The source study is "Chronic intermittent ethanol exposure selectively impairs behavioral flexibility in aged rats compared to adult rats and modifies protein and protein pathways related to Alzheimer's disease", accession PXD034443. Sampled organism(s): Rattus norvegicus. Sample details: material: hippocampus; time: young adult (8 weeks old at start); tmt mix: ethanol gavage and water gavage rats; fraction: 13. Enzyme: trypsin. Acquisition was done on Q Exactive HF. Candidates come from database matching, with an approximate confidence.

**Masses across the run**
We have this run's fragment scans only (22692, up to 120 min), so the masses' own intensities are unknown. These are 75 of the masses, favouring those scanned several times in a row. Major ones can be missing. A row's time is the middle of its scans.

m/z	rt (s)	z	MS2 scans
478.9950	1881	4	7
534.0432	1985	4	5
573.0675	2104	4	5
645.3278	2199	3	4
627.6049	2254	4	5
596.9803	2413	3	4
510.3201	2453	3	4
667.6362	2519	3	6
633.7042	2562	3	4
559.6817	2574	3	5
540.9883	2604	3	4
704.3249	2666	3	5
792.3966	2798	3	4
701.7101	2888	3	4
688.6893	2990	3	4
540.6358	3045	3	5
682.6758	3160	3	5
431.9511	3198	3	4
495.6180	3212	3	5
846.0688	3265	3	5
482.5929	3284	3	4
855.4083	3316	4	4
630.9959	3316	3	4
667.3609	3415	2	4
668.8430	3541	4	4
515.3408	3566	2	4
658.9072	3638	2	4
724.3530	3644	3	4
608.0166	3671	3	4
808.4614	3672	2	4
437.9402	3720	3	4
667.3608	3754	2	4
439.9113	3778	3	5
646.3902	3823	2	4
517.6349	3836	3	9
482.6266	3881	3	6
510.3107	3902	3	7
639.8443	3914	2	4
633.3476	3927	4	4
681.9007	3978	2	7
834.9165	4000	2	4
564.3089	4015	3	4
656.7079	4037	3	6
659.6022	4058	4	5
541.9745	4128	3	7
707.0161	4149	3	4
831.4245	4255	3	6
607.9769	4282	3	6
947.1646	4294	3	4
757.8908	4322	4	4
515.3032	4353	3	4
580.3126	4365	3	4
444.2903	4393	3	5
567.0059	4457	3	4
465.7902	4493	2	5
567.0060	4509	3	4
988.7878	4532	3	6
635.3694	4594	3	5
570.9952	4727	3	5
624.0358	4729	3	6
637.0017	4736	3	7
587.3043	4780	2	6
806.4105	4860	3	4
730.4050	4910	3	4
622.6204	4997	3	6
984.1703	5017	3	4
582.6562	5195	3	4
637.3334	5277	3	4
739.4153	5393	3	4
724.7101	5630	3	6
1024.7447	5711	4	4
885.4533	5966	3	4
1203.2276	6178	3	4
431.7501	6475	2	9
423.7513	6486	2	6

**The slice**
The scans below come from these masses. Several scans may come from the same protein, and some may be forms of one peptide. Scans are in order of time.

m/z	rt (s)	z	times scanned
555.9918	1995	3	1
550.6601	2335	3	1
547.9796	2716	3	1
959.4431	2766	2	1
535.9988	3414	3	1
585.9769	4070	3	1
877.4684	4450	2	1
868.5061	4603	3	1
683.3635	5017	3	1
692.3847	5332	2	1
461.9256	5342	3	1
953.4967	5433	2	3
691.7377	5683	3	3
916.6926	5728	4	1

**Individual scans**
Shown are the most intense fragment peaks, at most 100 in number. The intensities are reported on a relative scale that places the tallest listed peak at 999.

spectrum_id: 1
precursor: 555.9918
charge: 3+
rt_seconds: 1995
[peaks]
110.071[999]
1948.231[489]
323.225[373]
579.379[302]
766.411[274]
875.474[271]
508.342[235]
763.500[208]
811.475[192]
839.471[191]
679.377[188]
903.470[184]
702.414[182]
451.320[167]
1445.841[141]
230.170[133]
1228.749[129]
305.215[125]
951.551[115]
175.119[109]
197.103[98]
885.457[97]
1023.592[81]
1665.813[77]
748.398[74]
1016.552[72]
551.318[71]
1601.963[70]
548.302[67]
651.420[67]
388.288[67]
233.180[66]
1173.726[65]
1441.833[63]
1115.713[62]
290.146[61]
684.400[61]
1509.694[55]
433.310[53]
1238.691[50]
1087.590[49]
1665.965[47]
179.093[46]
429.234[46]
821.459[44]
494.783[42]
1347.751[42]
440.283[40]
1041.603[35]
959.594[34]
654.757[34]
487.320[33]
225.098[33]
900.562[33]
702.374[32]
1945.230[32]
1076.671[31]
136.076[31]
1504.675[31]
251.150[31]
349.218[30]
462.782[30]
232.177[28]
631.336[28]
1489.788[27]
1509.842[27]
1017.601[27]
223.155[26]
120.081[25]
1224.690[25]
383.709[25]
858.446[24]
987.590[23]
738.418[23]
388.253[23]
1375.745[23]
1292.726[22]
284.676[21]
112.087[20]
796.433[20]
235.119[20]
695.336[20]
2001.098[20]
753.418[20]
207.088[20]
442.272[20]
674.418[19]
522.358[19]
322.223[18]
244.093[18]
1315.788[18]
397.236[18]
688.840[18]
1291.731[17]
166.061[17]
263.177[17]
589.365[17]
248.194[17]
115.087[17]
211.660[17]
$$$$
Labelled peaks: 451.320 = y1+ +K(+304.21) | 508.342 = y2+ +G | 579.379 = y3+ +A | 763.500 = y5+ +LA | 900.562 = y6+ +H | 987.590 = y7+ +S | 551.318 = b2+ +(+304.21)-M(+15.99)V | 679.377 = b3+ +Q | 766.411 = b4+ +S | 903.470 = b5+ +H | 1016.552 = b6+ +L | 1087.590 = b7+ +A | 433.310 = y1-H2O+ | 442.272 = y6-NH3++ | 487.320 = b2-CH4SO+ | 702.414 = b4-CH4SO+ | 748.398 = b4-H2O+ | 839.471 = b5-CH4SO+ | 885.457 = b5-H2O+ | 1023.592 = b7-CH4SO+ | 738.418 = a4+ | 875.474 = a5+ | 1665.965 = parent+ | 110.071 = imm(H) | 305.215 = cleaved tag
Match: (+304.21)-M(+15.99)VQSHLAAGK(+304.21) 99%

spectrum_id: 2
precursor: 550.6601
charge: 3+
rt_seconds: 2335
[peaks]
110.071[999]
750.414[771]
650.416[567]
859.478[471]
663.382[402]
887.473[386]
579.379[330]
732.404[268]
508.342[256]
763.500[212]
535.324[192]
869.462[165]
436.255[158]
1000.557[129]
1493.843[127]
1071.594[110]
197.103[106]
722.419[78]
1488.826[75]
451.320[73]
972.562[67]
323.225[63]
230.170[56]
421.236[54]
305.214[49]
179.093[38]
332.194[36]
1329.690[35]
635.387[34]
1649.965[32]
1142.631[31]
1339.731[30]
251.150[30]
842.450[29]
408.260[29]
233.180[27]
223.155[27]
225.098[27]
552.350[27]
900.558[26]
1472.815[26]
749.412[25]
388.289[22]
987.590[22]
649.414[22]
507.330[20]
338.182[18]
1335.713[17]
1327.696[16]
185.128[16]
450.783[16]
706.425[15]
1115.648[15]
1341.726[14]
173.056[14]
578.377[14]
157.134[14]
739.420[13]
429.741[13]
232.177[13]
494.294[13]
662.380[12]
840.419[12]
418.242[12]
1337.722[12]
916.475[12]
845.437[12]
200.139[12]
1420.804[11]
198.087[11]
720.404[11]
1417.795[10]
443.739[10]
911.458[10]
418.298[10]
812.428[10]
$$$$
Compared with scan 1, the neutral mass is about 16.00 Da lighter. Shared peaks include scan 1's y1+, y2+, y3+, y5+, y6+ and y7+. Moved by the same mass: scan 1's b2+ to 535.324, b3+ to 663.382, b4+ to 750.414, b5+ to 887.473, b6+ to 1000.557.
Labelled peaks: 451.320 = y1+ +K(+304.21) | 508.342 = y2+ +G | 579.379 = y3+ +A | 650.416 = y4+ +A | 763.500 = y5+ +L | 900.558 = y6+ +H | 450.783 = y6++ | 987.590 = y7+ +S | 494.294 = y7++ | 1115.648 = y8+ +Q | 436.255 = b1+ +(+304.21)-M | 535.324 = b2+ +V | 663.382 = b3+ +Q | 750.414 = b4+ +S | 887.473 = b5+ +H | 1000.557 = b6+ +L | 1071.594 = b7+ +A | 1142.631 = b8+ +A | 732.404 = b4-H2O+ | 869.462 = b5-H2O+ | 408.260 = a1+ | 507.330 = a2+ | 635.387 = a3+ | 722.419 = a4+ | 859.478 = a5+ | 972.562 = a6+ | 1649.965 = parent+ | 157.134 = int LA-CO | 185.128 = int LA | 197.103 = int SH-CO | 223.155 = int HL-CO | 225.098 = int SH | 251.150 = int HL | 338.182 = int SHL | 110.071 = imm(H) | 305.214 = cleaved tag
Match: (+304.21)-MVQSHLAAGK(+304.21) 99%

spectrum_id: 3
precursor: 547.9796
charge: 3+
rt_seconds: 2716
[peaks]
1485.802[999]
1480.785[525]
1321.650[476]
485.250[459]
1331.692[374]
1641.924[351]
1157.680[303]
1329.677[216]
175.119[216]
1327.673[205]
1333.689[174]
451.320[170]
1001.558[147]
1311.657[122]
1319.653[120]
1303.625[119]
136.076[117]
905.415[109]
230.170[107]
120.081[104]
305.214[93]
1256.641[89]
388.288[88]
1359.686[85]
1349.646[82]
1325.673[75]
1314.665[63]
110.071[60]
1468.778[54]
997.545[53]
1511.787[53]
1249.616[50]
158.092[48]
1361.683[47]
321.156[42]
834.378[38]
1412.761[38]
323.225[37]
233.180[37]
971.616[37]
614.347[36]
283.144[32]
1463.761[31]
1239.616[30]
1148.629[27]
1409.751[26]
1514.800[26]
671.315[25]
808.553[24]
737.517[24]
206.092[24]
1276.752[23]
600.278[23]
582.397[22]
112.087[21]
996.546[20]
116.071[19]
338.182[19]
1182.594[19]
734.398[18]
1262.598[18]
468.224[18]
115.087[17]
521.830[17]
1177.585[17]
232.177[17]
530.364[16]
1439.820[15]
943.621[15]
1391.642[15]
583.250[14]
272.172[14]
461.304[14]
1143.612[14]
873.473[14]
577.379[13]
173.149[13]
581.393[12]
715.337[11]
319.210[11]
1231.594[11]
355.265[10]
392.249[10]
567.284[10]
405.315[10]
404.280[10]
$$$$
Labelled peaks: 175.119 = y1+ +R | 338.182 = y2+ +Y | 485.250 = y3+ +F | 600.278 = y4+ +D | 671.315 = y5+ +A | 834.378 = y6+ +Y | 905.415 = y7+ +A | 737.517 = b1+ +(+304.21)-K(+304.21) | 808.553 = b2+ +A | 971.616 = b3+ +Y | 521.830 = b4++ +A | 1157.680 = b5+ +D | 158.092 = y1-NH3+ | 321.156 = y2-NH3+ | 468.224 = y3-NH3+ | 583.250 = y4-NH3+ | 943.621 = a3+ | 1641.924 = parent+ | 112.087 = imm(R-NH3) | 120.081 = imm(F) | 136.076 = imm(Y) | 305.214 = cleaved tag
Match: (+304.21)-K(+304.21)AYADFYR 99%

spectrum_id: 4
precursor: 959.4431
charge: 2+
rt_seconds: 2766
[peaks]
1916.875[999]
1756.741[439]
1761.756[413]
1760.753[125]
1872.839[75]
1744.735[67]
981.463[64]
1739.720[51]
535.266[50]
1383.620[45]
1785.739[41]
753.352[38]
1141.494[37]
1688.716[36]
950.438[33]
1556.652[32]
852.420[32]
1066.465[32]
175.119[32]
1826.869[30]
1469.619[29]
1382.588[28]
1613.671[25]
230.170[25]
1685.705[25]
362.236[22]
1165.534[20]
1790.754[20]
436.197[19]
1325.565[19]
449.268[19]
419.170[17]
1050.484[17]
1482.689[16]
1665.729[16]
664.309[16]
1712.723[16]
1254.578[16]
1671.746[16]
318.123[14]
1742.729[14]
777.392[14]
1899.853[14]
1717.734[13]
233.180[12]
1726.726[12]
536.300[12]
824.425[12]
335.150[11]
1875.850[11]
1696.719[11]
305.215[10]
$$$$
Labelled peaks: 175.119 = y1+ +R | 335.150 = y2+ +C(+57.02) | 436.197 = y3+ +T | 535.266 = y4+ +V | 664.309 = y5+ +E | 777.392 = y6+ +L | 1066.465 = y8+ +EC(+57.02) | 1165.534 = y9+ +V | 1325.565 = y10+ +C(+57.02) | 1382.588 = y11+ +G | 1469.619 = y12+ +S | 1556.652 = y13+ +S | 362.236 = b1+ +(+304.21)-G | 449.268 = b2+ +S | 536.300 = b3+ +S | 753.352 = b5+ +GC(+57.02) | 852.420 = b6+ +V | 981.463 = b7+ +E | 1141.494 = b8+ +C(+57.02) | 1254.578 = b9+ +L | 1383.620 = b10+ +E | 1482.689 = b11+ +V | 318.123 = y2-NH3+ | 419.170 = y3-NH3+ | 824.425 = a6+ | 950.438 = parent-H2O++ | 305.215 = cleaved tag
Match: (+304.21)-GSSGC(+57.02)VEC(+57.02)LEVTC(+57.02)R 99%

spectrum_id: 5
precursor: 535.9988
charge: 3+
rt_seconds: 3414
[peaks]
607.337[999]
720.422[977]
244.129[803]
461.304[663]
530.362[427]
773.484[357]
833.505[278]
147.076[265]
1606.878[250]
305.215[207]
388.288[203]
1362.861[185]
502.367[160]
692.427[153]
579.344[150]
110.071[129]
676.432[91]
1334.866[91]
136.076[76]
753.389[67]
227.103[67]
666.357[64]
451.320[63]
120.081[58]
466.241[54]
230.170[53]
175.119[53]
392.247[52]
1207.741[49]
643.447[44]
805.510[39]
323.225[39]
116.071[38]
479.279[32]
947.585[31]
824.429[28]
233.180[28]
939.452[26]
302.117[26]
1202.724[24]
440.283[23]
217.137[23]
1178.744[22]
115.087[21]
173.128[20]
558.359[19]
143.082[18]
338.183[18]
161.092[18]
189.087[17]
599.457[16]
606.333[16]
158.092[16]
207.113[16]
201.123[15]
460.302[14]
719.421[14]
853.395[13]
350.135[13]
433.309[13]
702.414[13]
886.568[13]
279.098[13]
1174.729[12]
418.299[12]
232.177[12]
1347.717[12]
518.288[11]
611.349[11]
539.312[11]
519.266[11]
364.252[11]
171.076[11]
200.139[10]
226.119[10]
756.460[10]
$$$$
Labelled peaks: 147.076 = y1+ +Q | 244.129 = y2+ +P | 676.432 = y3+ +K(+304.21) | 773.484 = y4+ +P | 886.568 = y5+ +L | 392.247 = b1+ +(+304.21)-S | 479.279 = b2+ +S | 607.337 = b4+ +GA | 720.422 = b5+ +L | 833.505 = b6+ +L | 1362.861 = b8+ +PK(+304.21) | 226.119 = y2-H2O+ | 227.103 = y2-NH3+ | 756.460 = y4-NH3+ | 518.288 = b3-H2O+ | 702.414 = b5-H2O+ | 364.252 = a1+ | 579.344 = a4+ | 692.427 = a5+ | 805.510 = a6+ | 1334.866 = a8+ | 502.367 = int PK(+304.21)-CO | 530.362 = int PK(+304.21) | 643.447 = int LPK(+304.21) | 305.215 = cleaved tag
Match: (+304.21)-SSGALLPK(+304.21)PQ 99%

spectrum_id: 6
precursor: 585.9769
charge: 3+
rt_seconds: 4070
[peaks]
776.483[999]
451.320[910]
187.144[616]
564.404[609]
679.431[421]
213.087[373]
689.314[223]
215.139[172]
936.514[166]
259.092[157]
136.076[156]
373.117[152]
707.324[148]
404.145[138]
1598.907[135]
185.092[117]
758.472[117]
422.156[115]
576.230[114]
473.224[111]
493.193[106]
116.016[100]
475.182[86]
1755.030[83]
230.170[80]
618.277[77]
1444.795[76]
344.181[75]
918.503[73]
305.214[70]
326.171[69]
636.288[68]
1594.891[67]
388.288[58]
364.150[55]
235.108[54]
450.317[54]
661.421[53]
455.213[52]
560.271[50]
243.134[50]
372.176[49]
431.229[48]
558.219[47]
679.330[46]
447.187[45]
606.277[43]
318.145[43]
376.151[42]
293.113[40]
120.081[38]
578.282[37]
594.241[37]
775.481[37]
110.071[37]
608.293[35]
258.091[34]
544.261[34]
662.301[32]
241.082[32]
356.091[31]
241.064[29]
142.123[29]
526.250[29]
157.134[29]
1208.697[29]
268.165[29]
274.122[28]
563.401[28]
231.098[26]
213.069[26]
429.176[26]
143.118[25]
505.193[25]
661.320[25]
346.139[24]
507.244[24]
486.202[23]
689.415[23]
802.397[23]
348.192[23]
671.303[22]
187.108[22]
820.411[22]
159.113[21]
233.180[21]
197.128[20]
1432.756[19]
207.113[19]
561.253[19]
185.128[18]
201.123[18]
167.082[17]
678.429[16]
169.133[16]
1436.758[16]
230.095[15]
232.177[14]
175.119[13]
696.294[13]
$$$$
Labelled peaks: 451.320 = y1+ +K(+304.21) | 564.404 = y2+ +L | 679.431 = y3+ +D | 776.483 = y4+ +P | 936.514 = y5+ +C(+57.02) | 215.139 = b2+ +TI | 344.181 = b3+ +E | 473.224 = b4+ +E | 636.288 = b5+ +Y | 707.324 = b6+ +A | 820.411 = b7+ +I | 661.421 = y3-H2O+ | 758.472 = y4-H2O+ | 918.503 = y5-H2O+ | 197.128 = b2-H2O+ | 326.171 = b3-H2O+ | 455.213 = b4-H2O+ | 618.277 = b5-H2O+ | 689.314 = b6-H2O+ | 802.397 = b7-H2O+ | 187.144 = a2+ | 608.293 = a5+ | 679.330 = a6+ | 157.134 = int AI-CO | 185.092 = int PD-CO | 185.128 = int AI | 207.113 = int YA-CO | 213.087 = int PD | 230.095 = int C(+57.02)P-CO | 231.098 = int EE-CO | 235.108 = int YA | 241.082 = int EE-H2O | 243.134 = int IE | 258.091 = int C(+57.02)P | 259.092 = int EE | 274.122 = int IC(+57.02) | 293.113 = int EY | 346.139 = int EYA-H2O | 348.192 = int YAI | 364.150 = int EYA | 372.176 = int IEE | 373.117 = int C(+57.02)PD | 404.145 = int EEY-H2O | 422.156 = int EEY | 486.202 = int IC(+57.02)PD | 493.193 = int EEYA | 136.076 = imm(Y) | 305.214 = cleaved tag
Match: TIEEYAIC(+57.02)PDLK(+304.21) 99%

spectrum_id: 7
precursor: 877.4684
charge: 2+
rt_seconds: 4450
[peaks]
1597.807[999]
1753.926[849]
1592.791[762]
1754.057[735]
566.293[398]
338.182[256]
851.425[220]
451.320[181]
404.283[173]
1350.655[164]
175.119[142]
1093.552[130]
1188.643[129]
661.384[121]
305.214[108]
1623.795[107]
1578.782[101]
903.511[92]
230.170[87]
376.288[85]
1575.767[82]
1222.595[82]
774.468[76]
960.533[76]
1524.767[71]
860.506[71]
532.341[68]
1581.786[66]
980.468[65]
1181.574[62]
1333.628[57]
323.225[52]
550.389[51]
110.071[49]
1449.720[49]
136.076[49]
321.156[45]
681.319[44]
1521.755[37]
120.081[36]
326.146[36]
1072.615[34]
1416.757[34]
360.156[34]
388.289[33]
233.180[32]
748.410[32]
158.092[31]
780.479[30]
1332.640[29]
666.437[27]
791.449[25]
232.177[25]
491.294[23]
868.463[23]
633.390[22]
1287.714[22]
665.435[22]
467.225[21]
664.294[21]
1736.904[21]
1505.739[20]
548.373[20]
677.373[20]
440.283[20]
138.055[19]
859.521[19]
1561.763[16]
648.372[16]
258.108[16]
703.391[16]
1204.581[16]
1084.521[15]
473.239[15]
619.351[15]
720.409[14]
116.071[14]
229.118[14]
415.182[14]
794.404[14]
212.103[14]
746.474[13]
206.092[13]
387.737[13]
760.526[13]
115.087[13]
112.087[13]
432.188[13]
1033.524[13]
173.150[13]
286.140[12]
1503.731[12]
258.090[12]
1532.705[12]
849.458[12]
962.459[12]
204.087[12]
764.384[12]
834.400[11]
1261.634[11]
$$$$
Labelled peaks: 175.119 = y1+ +R | 338.182 = y2+ +Y | 467.225 = y3+ +E | 566.293 = y4+ +V | 681.319 = y5+ +D | 794.404 = y6+ +L | 851.425 = y7+ +G | 980.468 = y8+ +E | 1093.552 = y9+ +L | 1222.595 = y10+ +E | 1350.655 = y11+ +Q | 404.283 = b1+ +(+304.21)-V | 532.341 = b2+ +Q | 661.384 = b3+ +E | 774.468 = b4+ +L | 903.511 = b5+ +E | 960.533 = b6+ +G | 1188.643 = b8+ +LD | 1287.714 = b9+ +V | 1416.757 = b10+ +E | 158.092 = y1-NH3+ | 321.156 = y2-NH3+ | 664.294 = y5-NH3+ | 834.400 = y7-NH3+ | 962.459 = y8-H2O+ | 1204.581 = y10-H2O+ | 1332.640 = y11-H2O+ | 1333.628 = y11-NH3+ | 376.288 = a1+ | 633.390 = a3+ | 746.474 = a4+ | 868.463 = parent-H2O++ | 1753.926 = parent+ | 286.140 = int GLD | 415.182 = int EGLD | 112.087 = imm(R-NH3) | 136.076 = imm(Y) | 305.214 = cleaved tag
Match: (+304.21)-VQELEGLDVEYR 99%

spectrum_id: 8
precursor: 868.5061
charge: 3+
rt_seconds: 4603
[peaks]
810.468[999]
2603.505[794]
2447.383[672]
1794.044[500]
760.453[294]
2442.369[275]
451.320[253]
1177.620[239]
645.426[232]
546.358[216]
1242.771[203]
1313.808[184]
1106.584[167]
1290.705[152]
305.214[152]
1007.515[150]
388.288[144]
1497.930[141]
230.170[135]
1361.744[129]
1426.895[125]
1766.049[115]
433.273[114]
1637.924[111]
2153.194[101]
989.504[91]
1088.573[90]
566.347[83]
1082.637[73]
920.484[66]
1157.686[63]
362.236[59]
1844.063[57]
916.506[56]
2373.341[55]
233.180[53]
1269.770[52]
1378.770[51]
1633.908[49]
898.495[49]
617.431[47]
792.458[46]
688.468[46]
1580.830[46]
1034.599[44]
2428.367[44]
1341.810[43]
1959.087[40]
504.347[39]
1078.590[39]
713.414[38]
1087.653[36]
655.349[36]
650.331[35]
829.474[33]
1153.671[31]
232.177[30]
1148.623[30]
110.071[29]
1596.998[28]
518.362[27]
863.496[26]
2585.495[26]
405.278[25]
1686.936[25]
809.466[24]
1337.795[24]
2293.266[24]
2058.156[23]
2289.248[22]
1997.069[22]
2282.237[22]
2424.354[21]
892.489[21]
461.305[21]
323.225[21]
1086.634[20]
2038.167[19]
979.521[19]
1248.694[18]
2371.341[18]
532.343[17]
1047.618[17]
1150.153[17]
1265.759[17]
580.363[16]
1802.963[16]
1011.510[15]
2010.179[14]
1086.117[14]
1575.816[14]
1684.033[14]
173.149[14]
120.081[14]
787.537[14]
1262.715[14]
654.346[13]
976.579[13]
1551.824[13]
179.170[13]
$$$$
Labelled peaks: 451.320 = y1+ +K(+304.21) | 566.347 = y2+ +D | 713.414 = y3+ +F | 810.468 = y4+ +P | 1242.771 = y5+ +K(+304.21) | 1313.808 = y6+ +A | 1426.895 = y7+ +L | 1497.930 = y8+ +A | 1596.998 = y9+ +V | 1684.033 = y10+ +S | 1844.063 = y11+ +C(+57.02) | 1959.087 = y12+ +D | 2058.156 = y13+ +V | 1086.117 = y14++ +L | 362.236 = b1+ +(+304.21)-G | 433.273 = b2+ +A | 546.358 = b3+ +L | 645.426 = b4+ +V | 760.453 = b5+ +D | 920.484 = b6+ +C(+57.02) | 1007.515 = b7+ +S | 1106.584 = b8+ +V | 1177.620 = b9+ +A | 1290.705 = b10+ +L | 1361.744 = b11+ +A | 1794.044 = b12+ +K(+304.21) | 2038.167 = b14+ +PF | 2153.194 = b15+ +D | 792.458 = y4-H2O+ | 989.504 = b7-H2O+ | 1088.573 = b8-H2O+ | 405.278 = a2+ | 518.362 = a3+ | 617.431 = a4+ | 892.489 = a6+ | 979.521 = a7+ | 1078.590 = a8+ | 1262.715 = a10+ | 1766.049 = a12+ | 2010.179 = a14+ | 2603.505 = parent+ | 504.347 = int AK(+304.21) | 688.468 = int ALAK(+304.21) | 120.081 = imm(F) | 305.214 = cleaved tag
Match: (+304.21)-GALVDC(+57.02)SVALAK(+304.21)PFDK(+304.21) 99%

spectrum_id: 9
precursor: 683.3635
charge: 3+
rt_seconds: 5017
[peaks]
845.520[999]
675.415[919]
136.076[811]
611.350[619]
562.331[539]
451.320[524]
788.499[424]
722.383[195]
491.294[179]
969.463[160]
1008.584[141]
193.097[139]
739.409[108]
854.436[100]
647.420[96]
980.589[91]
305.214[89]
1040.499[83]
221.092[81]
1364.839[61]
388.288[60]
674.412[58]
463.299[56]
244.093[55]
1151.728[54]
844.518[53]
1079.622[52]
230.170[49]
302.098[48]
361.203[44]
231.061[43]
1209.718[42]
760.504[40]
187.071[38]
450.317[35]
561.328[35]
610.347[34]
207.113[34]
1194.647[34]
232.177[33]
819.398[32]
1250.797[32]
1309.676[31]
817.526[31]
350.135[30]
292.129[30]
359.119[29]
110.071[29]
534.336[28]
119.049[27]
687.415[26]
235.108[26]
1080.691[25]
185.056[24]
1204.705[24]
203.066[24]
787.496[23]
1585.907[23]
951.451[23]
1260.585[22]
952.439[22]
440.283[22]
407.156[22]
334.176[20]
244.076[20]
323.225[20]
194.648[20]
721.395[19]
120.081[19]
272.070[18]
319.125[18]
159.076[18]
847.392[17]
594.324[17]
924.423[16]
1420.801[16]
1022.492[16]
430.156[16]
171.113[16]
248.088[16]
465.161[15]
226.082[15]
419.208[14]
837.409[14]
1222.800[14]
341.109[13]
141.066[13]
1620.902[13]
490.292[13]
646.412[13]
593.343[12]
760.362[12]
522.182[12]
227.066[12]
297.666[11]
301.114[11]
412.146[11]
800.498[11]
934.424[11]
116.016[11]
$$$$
Labelled peaks: 451.320 = y1+ +K(+304.21) | 611.350 = y2+ +C(+57.02) | 739.409 = y3+ +Q | 854.436 = y4+ +D | 969.463 = y5+ +D | 1040.499 = y6+ +A | 1260.585 = y8+ +GY | 491.294 = b1+ +(+304.21)-W | 562.331 = b2+ +A | 675.415 = b3+ +L | 788.499 = b4+ +L | 845.520 = b5+ +G | 1008.584 = b6+ +Y | 1079.622 = b7+ +A | 1194.647 = b8+ +D | 1309.676 = b9+ +D | 593.343 = y2-H2O+ | 594.324 = y2-NH3+ | 297.666 = y2-NH3++ | 721.395 = y3-H2O+ | 722.383 = y3-NH3+ | 837.409 = y4-NH3+ | 419.208 = y4-NH3++ | 951.451 = y5-H2O+ | 952.439 = y5-NH3+ | 1022.492 = y6-H2O+ | 463.299 = a1+ | 534.336 = a2+ | 647.420 = a3+ | 760.504 = a4+ | 817.526 = a5+ | 980.589 = a6+ | 159.076 = int AD-CO | 171.113 = int LG | 187.071 = int AD | 193.097 = int GY-CO | 203.066 = int DD-CO | 207.113 = int YA-CO | 221.092 = int GY | 231.061 = int DD | 235.108 = int YA | 244.093 = int DQ | 292.129 = int GYA | 302.098 = int ADD | 334.176 = int LGY | 350.135 = int YAD | 359.119 = int DDQ | 407.156 = int GYAD | 430.156 = int ADDQ | 465.161 = int YADD | 136.076 = imm(Y) | 305.214 = cleaved tag
Match: (+304.21)-WALLGYADDQC(+57.02)K(+304.21) 99%

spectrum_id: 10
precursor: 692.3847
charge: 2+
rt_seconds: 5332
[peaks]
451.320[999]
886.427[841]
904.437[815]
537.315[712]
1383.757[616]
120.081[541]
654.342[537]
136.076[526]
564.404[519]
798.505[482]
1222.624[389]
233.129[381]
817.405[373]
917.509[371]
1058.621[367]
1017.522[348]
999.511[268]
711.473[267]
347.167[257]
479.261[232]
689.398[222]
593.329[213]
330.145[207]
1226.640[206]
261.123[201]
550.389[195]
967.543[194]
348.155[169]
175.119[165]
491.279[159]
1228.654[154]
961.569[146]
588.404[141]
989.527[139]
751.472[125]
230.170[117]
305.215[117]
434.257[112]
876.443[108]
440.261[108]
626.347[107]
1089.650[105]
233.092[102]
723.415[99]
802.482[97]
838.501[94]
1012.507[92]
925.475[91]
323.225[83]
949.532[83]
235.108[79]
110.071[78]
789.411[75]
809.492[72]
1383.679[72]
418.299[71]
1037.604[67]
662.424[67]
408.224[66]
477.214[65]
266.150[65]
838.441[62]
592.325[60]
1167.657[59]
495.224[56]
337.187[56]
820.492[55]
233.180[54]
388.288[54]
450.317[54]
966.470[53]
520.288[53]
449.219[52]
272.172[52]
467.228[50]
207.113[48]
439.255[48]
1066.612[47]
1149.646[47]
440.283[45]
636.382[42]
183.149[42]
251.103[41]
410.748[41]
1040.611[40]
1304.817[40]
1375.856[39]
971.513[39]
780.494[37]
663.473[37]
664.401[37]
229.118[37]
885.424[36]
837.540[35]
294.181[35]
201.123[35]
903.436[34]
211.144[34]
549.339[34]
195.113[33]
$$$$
Labelled peaks: 175.119 = y1+ +R | 347.167 = y3+ +GD | 966.470 = y8+ | 418.299 = b1+ +(+304.21)-I | 549.339 = b2+ +M | 662.424 = b3+ +L | 809.492 = b4+ +F | 1037.604 = b6+ +ID | 330.145 = y3-NH3+ | 1383.757 = parent+ | 120.081 = imm(F) | 305.215 = cleaved tag
Match: (+304.21)-IMLFIDGDR 90%

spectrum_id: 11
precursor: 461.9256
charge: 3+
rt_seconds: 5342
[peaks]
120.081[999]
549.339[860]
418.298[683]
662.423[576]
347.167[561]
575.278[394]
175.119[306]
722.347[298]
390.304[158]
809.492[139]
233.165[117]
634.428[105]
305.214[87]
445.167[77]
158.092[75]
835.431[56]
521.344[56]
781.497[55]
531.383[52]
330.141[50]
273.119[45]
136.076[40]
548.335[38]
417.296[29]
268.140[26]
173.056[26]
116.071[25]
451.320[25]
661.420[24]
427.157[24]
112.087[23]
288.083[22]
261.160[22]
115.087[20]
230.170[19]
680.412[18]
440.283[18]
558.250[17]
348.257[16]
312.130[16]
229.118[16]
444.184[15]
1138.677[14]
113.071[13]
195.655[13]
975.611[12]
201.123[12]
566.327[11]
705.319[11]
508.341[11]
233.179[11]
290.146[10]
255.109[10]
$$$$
The same neutral mass as scan 10, at another charge and at about the same time. The peaks in common include that scan's b1+, b2+, b3+, b4+, y1+ and y3+.
Labelled peaks: 175.119 = y1+ +R | 290.146 = y2+ +D | 347.167 = y3+ +G | 575.278 = y5+ +ID | 722.347 = y6+ +F | 835.431 = y7+ +L | 418.298 = b1+ +(+304.21)-I | 549.339 = b2+ +M | 662.423 = b3+ +L | 809.492 = b4+ +F | 158.092 = y1-NH3+ | 273.119 = y2-NH3+ | 330.141 = y3-NH3+ | 444.184 = y4-H2O+ | 445.167 = y4-NH3+ | 558.250 = y5-NH3+ | 705.319 = y6-NH3+ | 390.304 = a1+ | 521.344 = a2+ | 634.428 = a3+ | 781.497 = a4+ | 173.056 = int DG | 201.123 = int ID-CO | 229.118 = int ID | 233.165 = int LF-CO | 261.160 = int LF | 288.083 = int DGD | 112.087 = imm(R-NH3) | 120.081 = imm(F) | 305.214 = cleaved tag
Match: (+304.21)-IMLFIDGDR 99%

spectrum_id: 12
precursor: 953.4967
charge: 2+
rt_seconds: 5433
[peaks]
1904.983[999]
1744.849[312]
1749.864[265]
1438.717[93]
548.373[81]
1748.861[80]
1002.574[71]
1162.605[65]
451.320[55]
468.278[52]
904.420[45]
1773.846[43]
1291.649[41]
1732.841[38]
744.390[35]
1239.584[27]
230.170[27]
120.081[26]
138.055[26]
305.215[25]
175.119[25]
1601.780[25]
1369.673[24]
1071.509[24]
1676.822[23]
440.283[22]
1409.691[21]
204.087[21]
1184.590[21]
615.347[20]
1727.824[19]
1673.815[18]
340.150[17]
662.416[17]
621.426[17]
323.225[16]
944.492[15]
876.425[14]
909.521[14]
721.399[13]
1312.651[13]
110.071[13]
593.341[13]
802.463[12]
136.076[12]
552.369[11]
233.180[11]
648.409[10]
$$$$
Labelled peaks: 175.119 = y1+ +R | 593.341 = y5+ | 721.399 = y6+ +Q | 1002.574 = y9+ +PAL | 1162.605 = y10+ +C(+57.02) | 1291.649 = y11+ +E | 1438.717 = y12+ +F | 468.278 = b1+ +(+304.21)-Y | 615.347 = b2+ +F | 744.390 = b3+ +E | 904.420 = b4+ +C(+57.02) | 440.283 = a1+ | 876.425 = a4+ | 944.492 = parent-H2O++ | 120.081 = imm(F) | 136.076 = imm(Y) | 305.215 = cleaved tag
Match: (+304.21)-YFEC(+57.02)PALQGIFTR 99%

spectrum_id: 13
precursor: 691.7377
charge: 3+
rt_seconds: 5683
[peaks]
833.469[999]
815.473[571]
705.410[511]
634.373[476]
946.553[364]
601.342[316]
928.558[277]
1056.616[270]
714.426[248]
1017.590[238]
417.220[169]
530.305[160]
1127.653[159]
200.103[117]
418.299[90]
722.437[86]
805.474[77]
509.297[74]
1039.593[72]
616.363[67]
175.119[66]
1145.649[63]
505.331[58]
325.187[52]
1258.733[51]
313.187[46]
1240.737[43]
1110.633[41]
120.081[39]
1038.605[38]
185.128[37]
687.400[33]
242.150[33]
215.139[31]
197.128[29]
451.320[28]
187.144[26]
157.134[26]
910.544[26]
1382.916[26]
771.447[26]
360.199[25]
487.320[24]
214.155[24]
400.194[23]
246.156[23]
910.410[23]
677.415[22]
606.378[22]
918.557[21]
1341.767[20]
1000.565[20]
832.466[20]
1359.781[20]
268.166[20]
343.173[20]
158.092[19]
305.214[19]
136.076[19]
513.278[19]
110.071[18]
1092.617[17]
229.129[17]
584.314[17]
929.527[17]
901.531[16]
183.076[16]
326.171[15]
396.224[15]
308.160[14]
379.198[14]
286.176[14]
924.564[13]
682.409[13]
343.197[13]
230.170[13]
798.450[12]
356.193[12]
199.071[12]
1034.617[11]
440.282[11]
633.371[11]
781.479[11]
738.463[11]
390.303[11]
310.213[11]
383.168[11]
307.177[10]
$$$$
Labelled peaks: 175.119 = y1+ +R | 246.156 = y2+ +A | 360.199 = y3+ +N | 417.220 = y4+ +G | 530.305 = y5+ +L | 601.342 = y6+ +A | 714.426 = y7+ +L | 815.473 = y8+ +T | 928.558 = y9+ +L | 1056.616 = y10+ +Q | 1127.653 = y11+ +A | 1240.737 = y12+ +L | 418.299 = b1+ +(+304.21)-L | 505.331 = b2+ +S | 634.373 = b3+ +E | 705.410 = b4+ +A | 833.469 = b5+ +Q | 946.553 = b6+ +L | 1017.590 = b7+ +A | 1145.649 = b8+ +Q | 1258.733 = b9+ +L | 1359.781 = b10+ +T | 158.092 = y1-NH3+ | 229.129 = y2-NH3+ | 343.173 = y3-NH3+ | 400.194 = y4-NH3+ | 513.278 = y5-NH3+ | 584.314 = y6-NH3+ | 798.450 = y8-NH3+ | 910.544 = y9-H2O+ | 1038.605 = y10-H2O+ | 1039.593 = y10-NH3+ | 1110.633 = y11-NH3+ | 487.320 = b2-H2O+ | 616.363 = b3-H2O+ | 687.400 = b4-H2O+ | 929.527 = b6-NH3+ | 1000.565 = b7-NH3+ | 1341.767 = b10-H2O+ | 390.303 = a1+ | 606.378 = a3+ | 677.415 = a4+ | 805.474 = a5+ | 918.557 = a6+ | 157.134 = int LA-CO | 185.128 = int LA | 187.144 = int LT-CO | 197.128 = int LT-H2O | 200.103 = int AQ | 214.155 = int QL-CO | 215.139 = int LT | 242.150 = int QL | 268.166 = int TLA-H2O | 286.176 = int TLA | 313.187 = int AQL | 325.187 = int QLT-H2O | 343.197 = int QLT | 356.193 = int ALGN | 305.214 = cleaved tag
Match: (+304.21)-LSEAQLAQLTLALGNAR 99%

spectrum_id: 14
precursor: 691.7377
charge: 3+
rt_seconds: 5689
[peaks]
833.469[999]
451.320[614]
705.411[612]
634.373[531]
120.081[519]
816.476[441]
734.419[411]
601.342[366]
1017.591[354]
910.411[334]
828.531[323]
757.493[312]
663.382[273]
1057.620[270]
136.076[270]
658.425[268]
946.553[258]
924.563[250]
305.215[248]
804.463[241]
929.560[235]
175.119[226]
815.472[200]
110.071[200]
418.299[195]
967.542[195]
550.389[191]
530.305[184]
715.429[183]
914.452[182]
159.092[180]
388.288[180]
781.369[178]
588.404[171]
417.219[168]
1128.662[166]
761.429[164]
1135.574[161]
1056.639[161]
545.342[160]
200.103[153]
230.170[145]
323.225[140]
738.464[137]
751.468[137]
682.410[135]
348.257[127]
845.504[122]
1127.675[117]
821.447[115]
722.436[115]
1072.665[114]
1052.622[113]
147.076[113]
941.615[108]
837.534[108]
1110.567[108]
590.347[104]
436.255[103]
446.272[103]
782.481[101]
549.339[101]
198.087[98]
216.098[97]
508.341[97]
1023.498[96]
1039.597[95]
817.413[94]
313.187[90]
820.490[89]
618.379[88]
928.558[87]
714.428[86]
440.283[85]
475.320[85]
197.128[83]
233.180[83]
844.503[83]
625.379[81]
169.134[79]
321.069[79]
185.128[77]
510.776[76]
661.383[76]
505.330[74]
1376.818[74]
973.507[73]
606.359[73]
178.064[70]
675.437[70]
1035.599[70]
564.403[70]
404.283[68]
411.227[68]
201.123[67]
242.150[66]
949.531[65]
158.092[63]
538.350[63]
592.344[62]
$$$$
The same precursor as scan 13 and at about the same time. Shared peaks include that scan's b7+, y1+, y4+, y5+, y6+, y7+, y8+ and y9+.
Labelled peaks: 175.119 = y1+ +R | 417.219 = y4+ +GNA | 530.305 = y5+ +L | 601.342 = y6+ +A | 714.428 = y7+ +L | 815.472 = y8+ +T | 928.558 = y9+ +L | 418.299 = b1+ +(+304.21)-L | 505.330 = b2+ +S | 634.373 = b3+ +E | 705.411 = b4+ +A | 833.469 = b5+ +Q | 946.553 = b6+ +L | 1017.591 = b7+ +A | 158.092 = y1-NH3+ | 1039.597 = y10-NH3+ | 242.150 = int ALG | 313.187 = int AQL | 305.215 = cleaved tag
Match: (+304.21)-LSEAQLAQLTLALGNAR 99%

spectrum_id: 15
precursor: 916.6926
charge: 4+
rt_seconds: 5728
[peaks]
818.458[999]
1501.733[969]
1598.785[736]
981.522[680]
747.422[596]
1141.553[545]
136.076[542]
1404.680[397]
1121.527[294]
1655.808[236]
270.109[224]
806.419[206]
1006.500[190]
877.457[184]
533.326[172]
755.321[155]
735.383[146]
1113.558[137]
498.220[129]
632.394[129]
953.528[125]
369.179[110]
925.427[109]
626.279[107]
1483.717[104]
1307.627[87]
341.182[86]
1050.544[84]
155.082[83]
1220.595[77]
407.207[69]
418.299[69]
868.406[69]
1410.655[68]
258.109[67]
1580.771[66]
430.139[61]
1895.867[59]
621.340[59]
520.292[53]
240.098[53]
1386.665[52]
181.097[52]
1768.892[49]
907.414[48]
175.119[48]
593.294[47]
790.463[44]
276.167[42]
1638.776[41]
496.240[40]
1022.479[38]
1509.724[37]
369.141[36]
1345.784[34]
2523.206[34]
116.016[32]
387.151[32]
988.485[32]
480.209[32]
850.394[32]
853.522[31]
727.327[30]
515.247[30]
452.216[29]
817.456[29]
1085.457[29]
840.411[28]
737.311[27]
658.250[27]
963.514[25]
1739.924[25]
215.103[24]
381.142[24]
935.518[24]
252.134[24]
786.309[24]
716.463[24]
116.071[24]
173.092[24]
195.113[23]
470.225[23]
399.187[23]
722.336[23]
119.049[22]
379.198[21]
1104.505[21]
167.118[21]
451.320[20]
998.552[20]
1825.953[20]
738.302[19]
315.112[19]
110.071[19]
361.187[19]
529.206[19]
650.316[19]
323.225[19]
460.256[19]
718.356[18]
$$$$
Labelled peaks: 175.119 = y1+ +R | 276.167 = y2+ +T | 407.207 = y3+ +M | 520.292 = y4+ +L | 621.340 = y5+ +T | 735.383 = y6+ +N | 806.419 = y7+ +A | 877.457 = y8+ +A | 1006.500 = y9+ +E | 1121.527 = y10+ +D | 1220.595 = y11+ +V | 1307.627 = y12+ +S | 1404.680 = y13+ +P | 1501.733 = y14+ +P | 1598.785 = y15+ +P | 1655.808 = y16+ +G | 1768.892 = y17+ +L | 2523.206 = y24+ | 418.299 = b1+ +(+304.21)-L | 533.326 = b2+ +D | 632.394 = b3+ +V | 747.422 = b4+ +D | 818.458 = b5+ +A | 981.522 = b6+ +Y | 1141.553 = b7+ +C(+57.02) | 1410.655 = b10+ +PGD | 1509.724 = b11+ +V | 1638.776 = b12+ +E | 1895.867 = b14+ +QE | 252.134 = y4-NH3++ | 718.356 = y6-NH3+ | 988.485 = y9-H2O+ | 1104.505 = y10-NH3+ | 1386.665 = y13-H2O+ | 1483.717 = y14-H2O+ | 1580.771 = y15-H2O+ | 963.514 = b6-H2O+ | 790.463 = a5+ | 953.528 = a6+ | 1113.558 = a7+ | 155.082 = int PG | 167.118 = int PP-CO | 195.113 = int PP | 215.103 = int DV | 240.098 = int EQ-H2O | 258.109 = int EQ | 270.109 = int PGD | 315.112 = int C(+57.02)PG | 369.141 = int EQE-H2O | 369.179 = int PGDV | 379.198 = int PPPS | 387.151 = int EQE | 399.187 = int PSVD | 430.139 = int C(+57.02)PGD | 496.240 = int PPSVD | 498.220 = int PGDVE | 593.294 = int PPPSVD | 626.279 = int PGDVEQ | 136.076 = imm(Y)
Match: (+304.21)-LDVDAYC(+57.02)PGDVEQELGPPPSVDEAANTLMTR 99%

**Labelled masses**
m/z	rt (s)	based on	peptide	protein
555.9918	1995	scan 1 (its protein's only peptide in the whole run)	(+304.21)-M(+15.99)VQSHLAAGK(+304.21)	Syt7 (or a close relative) (rests on one peptide)
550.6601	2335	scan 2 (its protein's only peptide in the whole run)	(+304.21)-MVQSHLAAGK(+304.21)	Syt7 (or a close relative) (rests on one peptide)
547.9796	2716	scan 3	(+304.21)-K(+304.21)AYADFYR	Cox6c2 (or a close relative)
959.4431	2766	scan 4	(+304.21)-GSSGC(+57.02)VEC(+57.02)LEVTC(+57.02)R	Qars1
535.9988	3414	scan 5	(+304.21)-SSGALLPK(+304.21)PQ	Cox6c2 (or a close relative)
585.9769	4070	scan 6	TIEEYAIC(+57.02)PDLK(+304.21)	Pgm1
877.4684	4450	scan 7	(+304.21)-VQELEGLDVEYR	Clip2
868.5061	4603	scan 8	(+304.21)-GALVDC(+57.02)SVALAK(+304.21)PFDK(+304.21)	Qars1
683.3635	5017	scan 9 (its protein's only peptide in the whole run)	(+304.21)-WALLGYADDQC(+57.02)K(+304.21)	Glod4 (rests on one peptide)
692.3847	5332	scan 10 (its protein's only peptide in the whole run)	(+304.21)-IMLFIDGDR	Xpnpep1 (rests on one peptide)
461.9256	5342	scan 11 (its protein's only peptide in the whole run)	(+304.21)-IMLFIDGDR	Xpnpep1 (rests on one peptide)
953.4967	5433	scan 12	(+304.21)-YFEC(+57.02)PALQGIFTR	Clip2
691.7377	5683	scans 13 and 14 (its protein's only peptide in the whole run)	(+304.21)-LSEAQLAQLTLALGNAR	Smpd4 (rests on one peptide)
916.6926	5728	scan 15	(+304.21)-LDVDAYC(+57.02)PGDVEQELGPPPSVDEAANTLMTR	Tanc2

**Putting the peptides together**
- Scans 3 and 5: 2 peptides of Cytochrome c oxidase subunit 6C-2 (Cox6c2, P11951). These scans cover residues 2-11 and 48-55 of its 76 residues. Each could also come from a close relative.
- Scans 4 and 8: 2 peptides of Glutamine--tRNA ligase (Qars1, Q66H61). These scans cover residues 653-666 and 725-740 of its 775 residues.
- Scans 7 and 12: 2 peptides of CAP-GLY domain containing linker protein 2 (Clip2, G3V949). These scans cover residues 130-142 and 733-744 of its 1047 residues.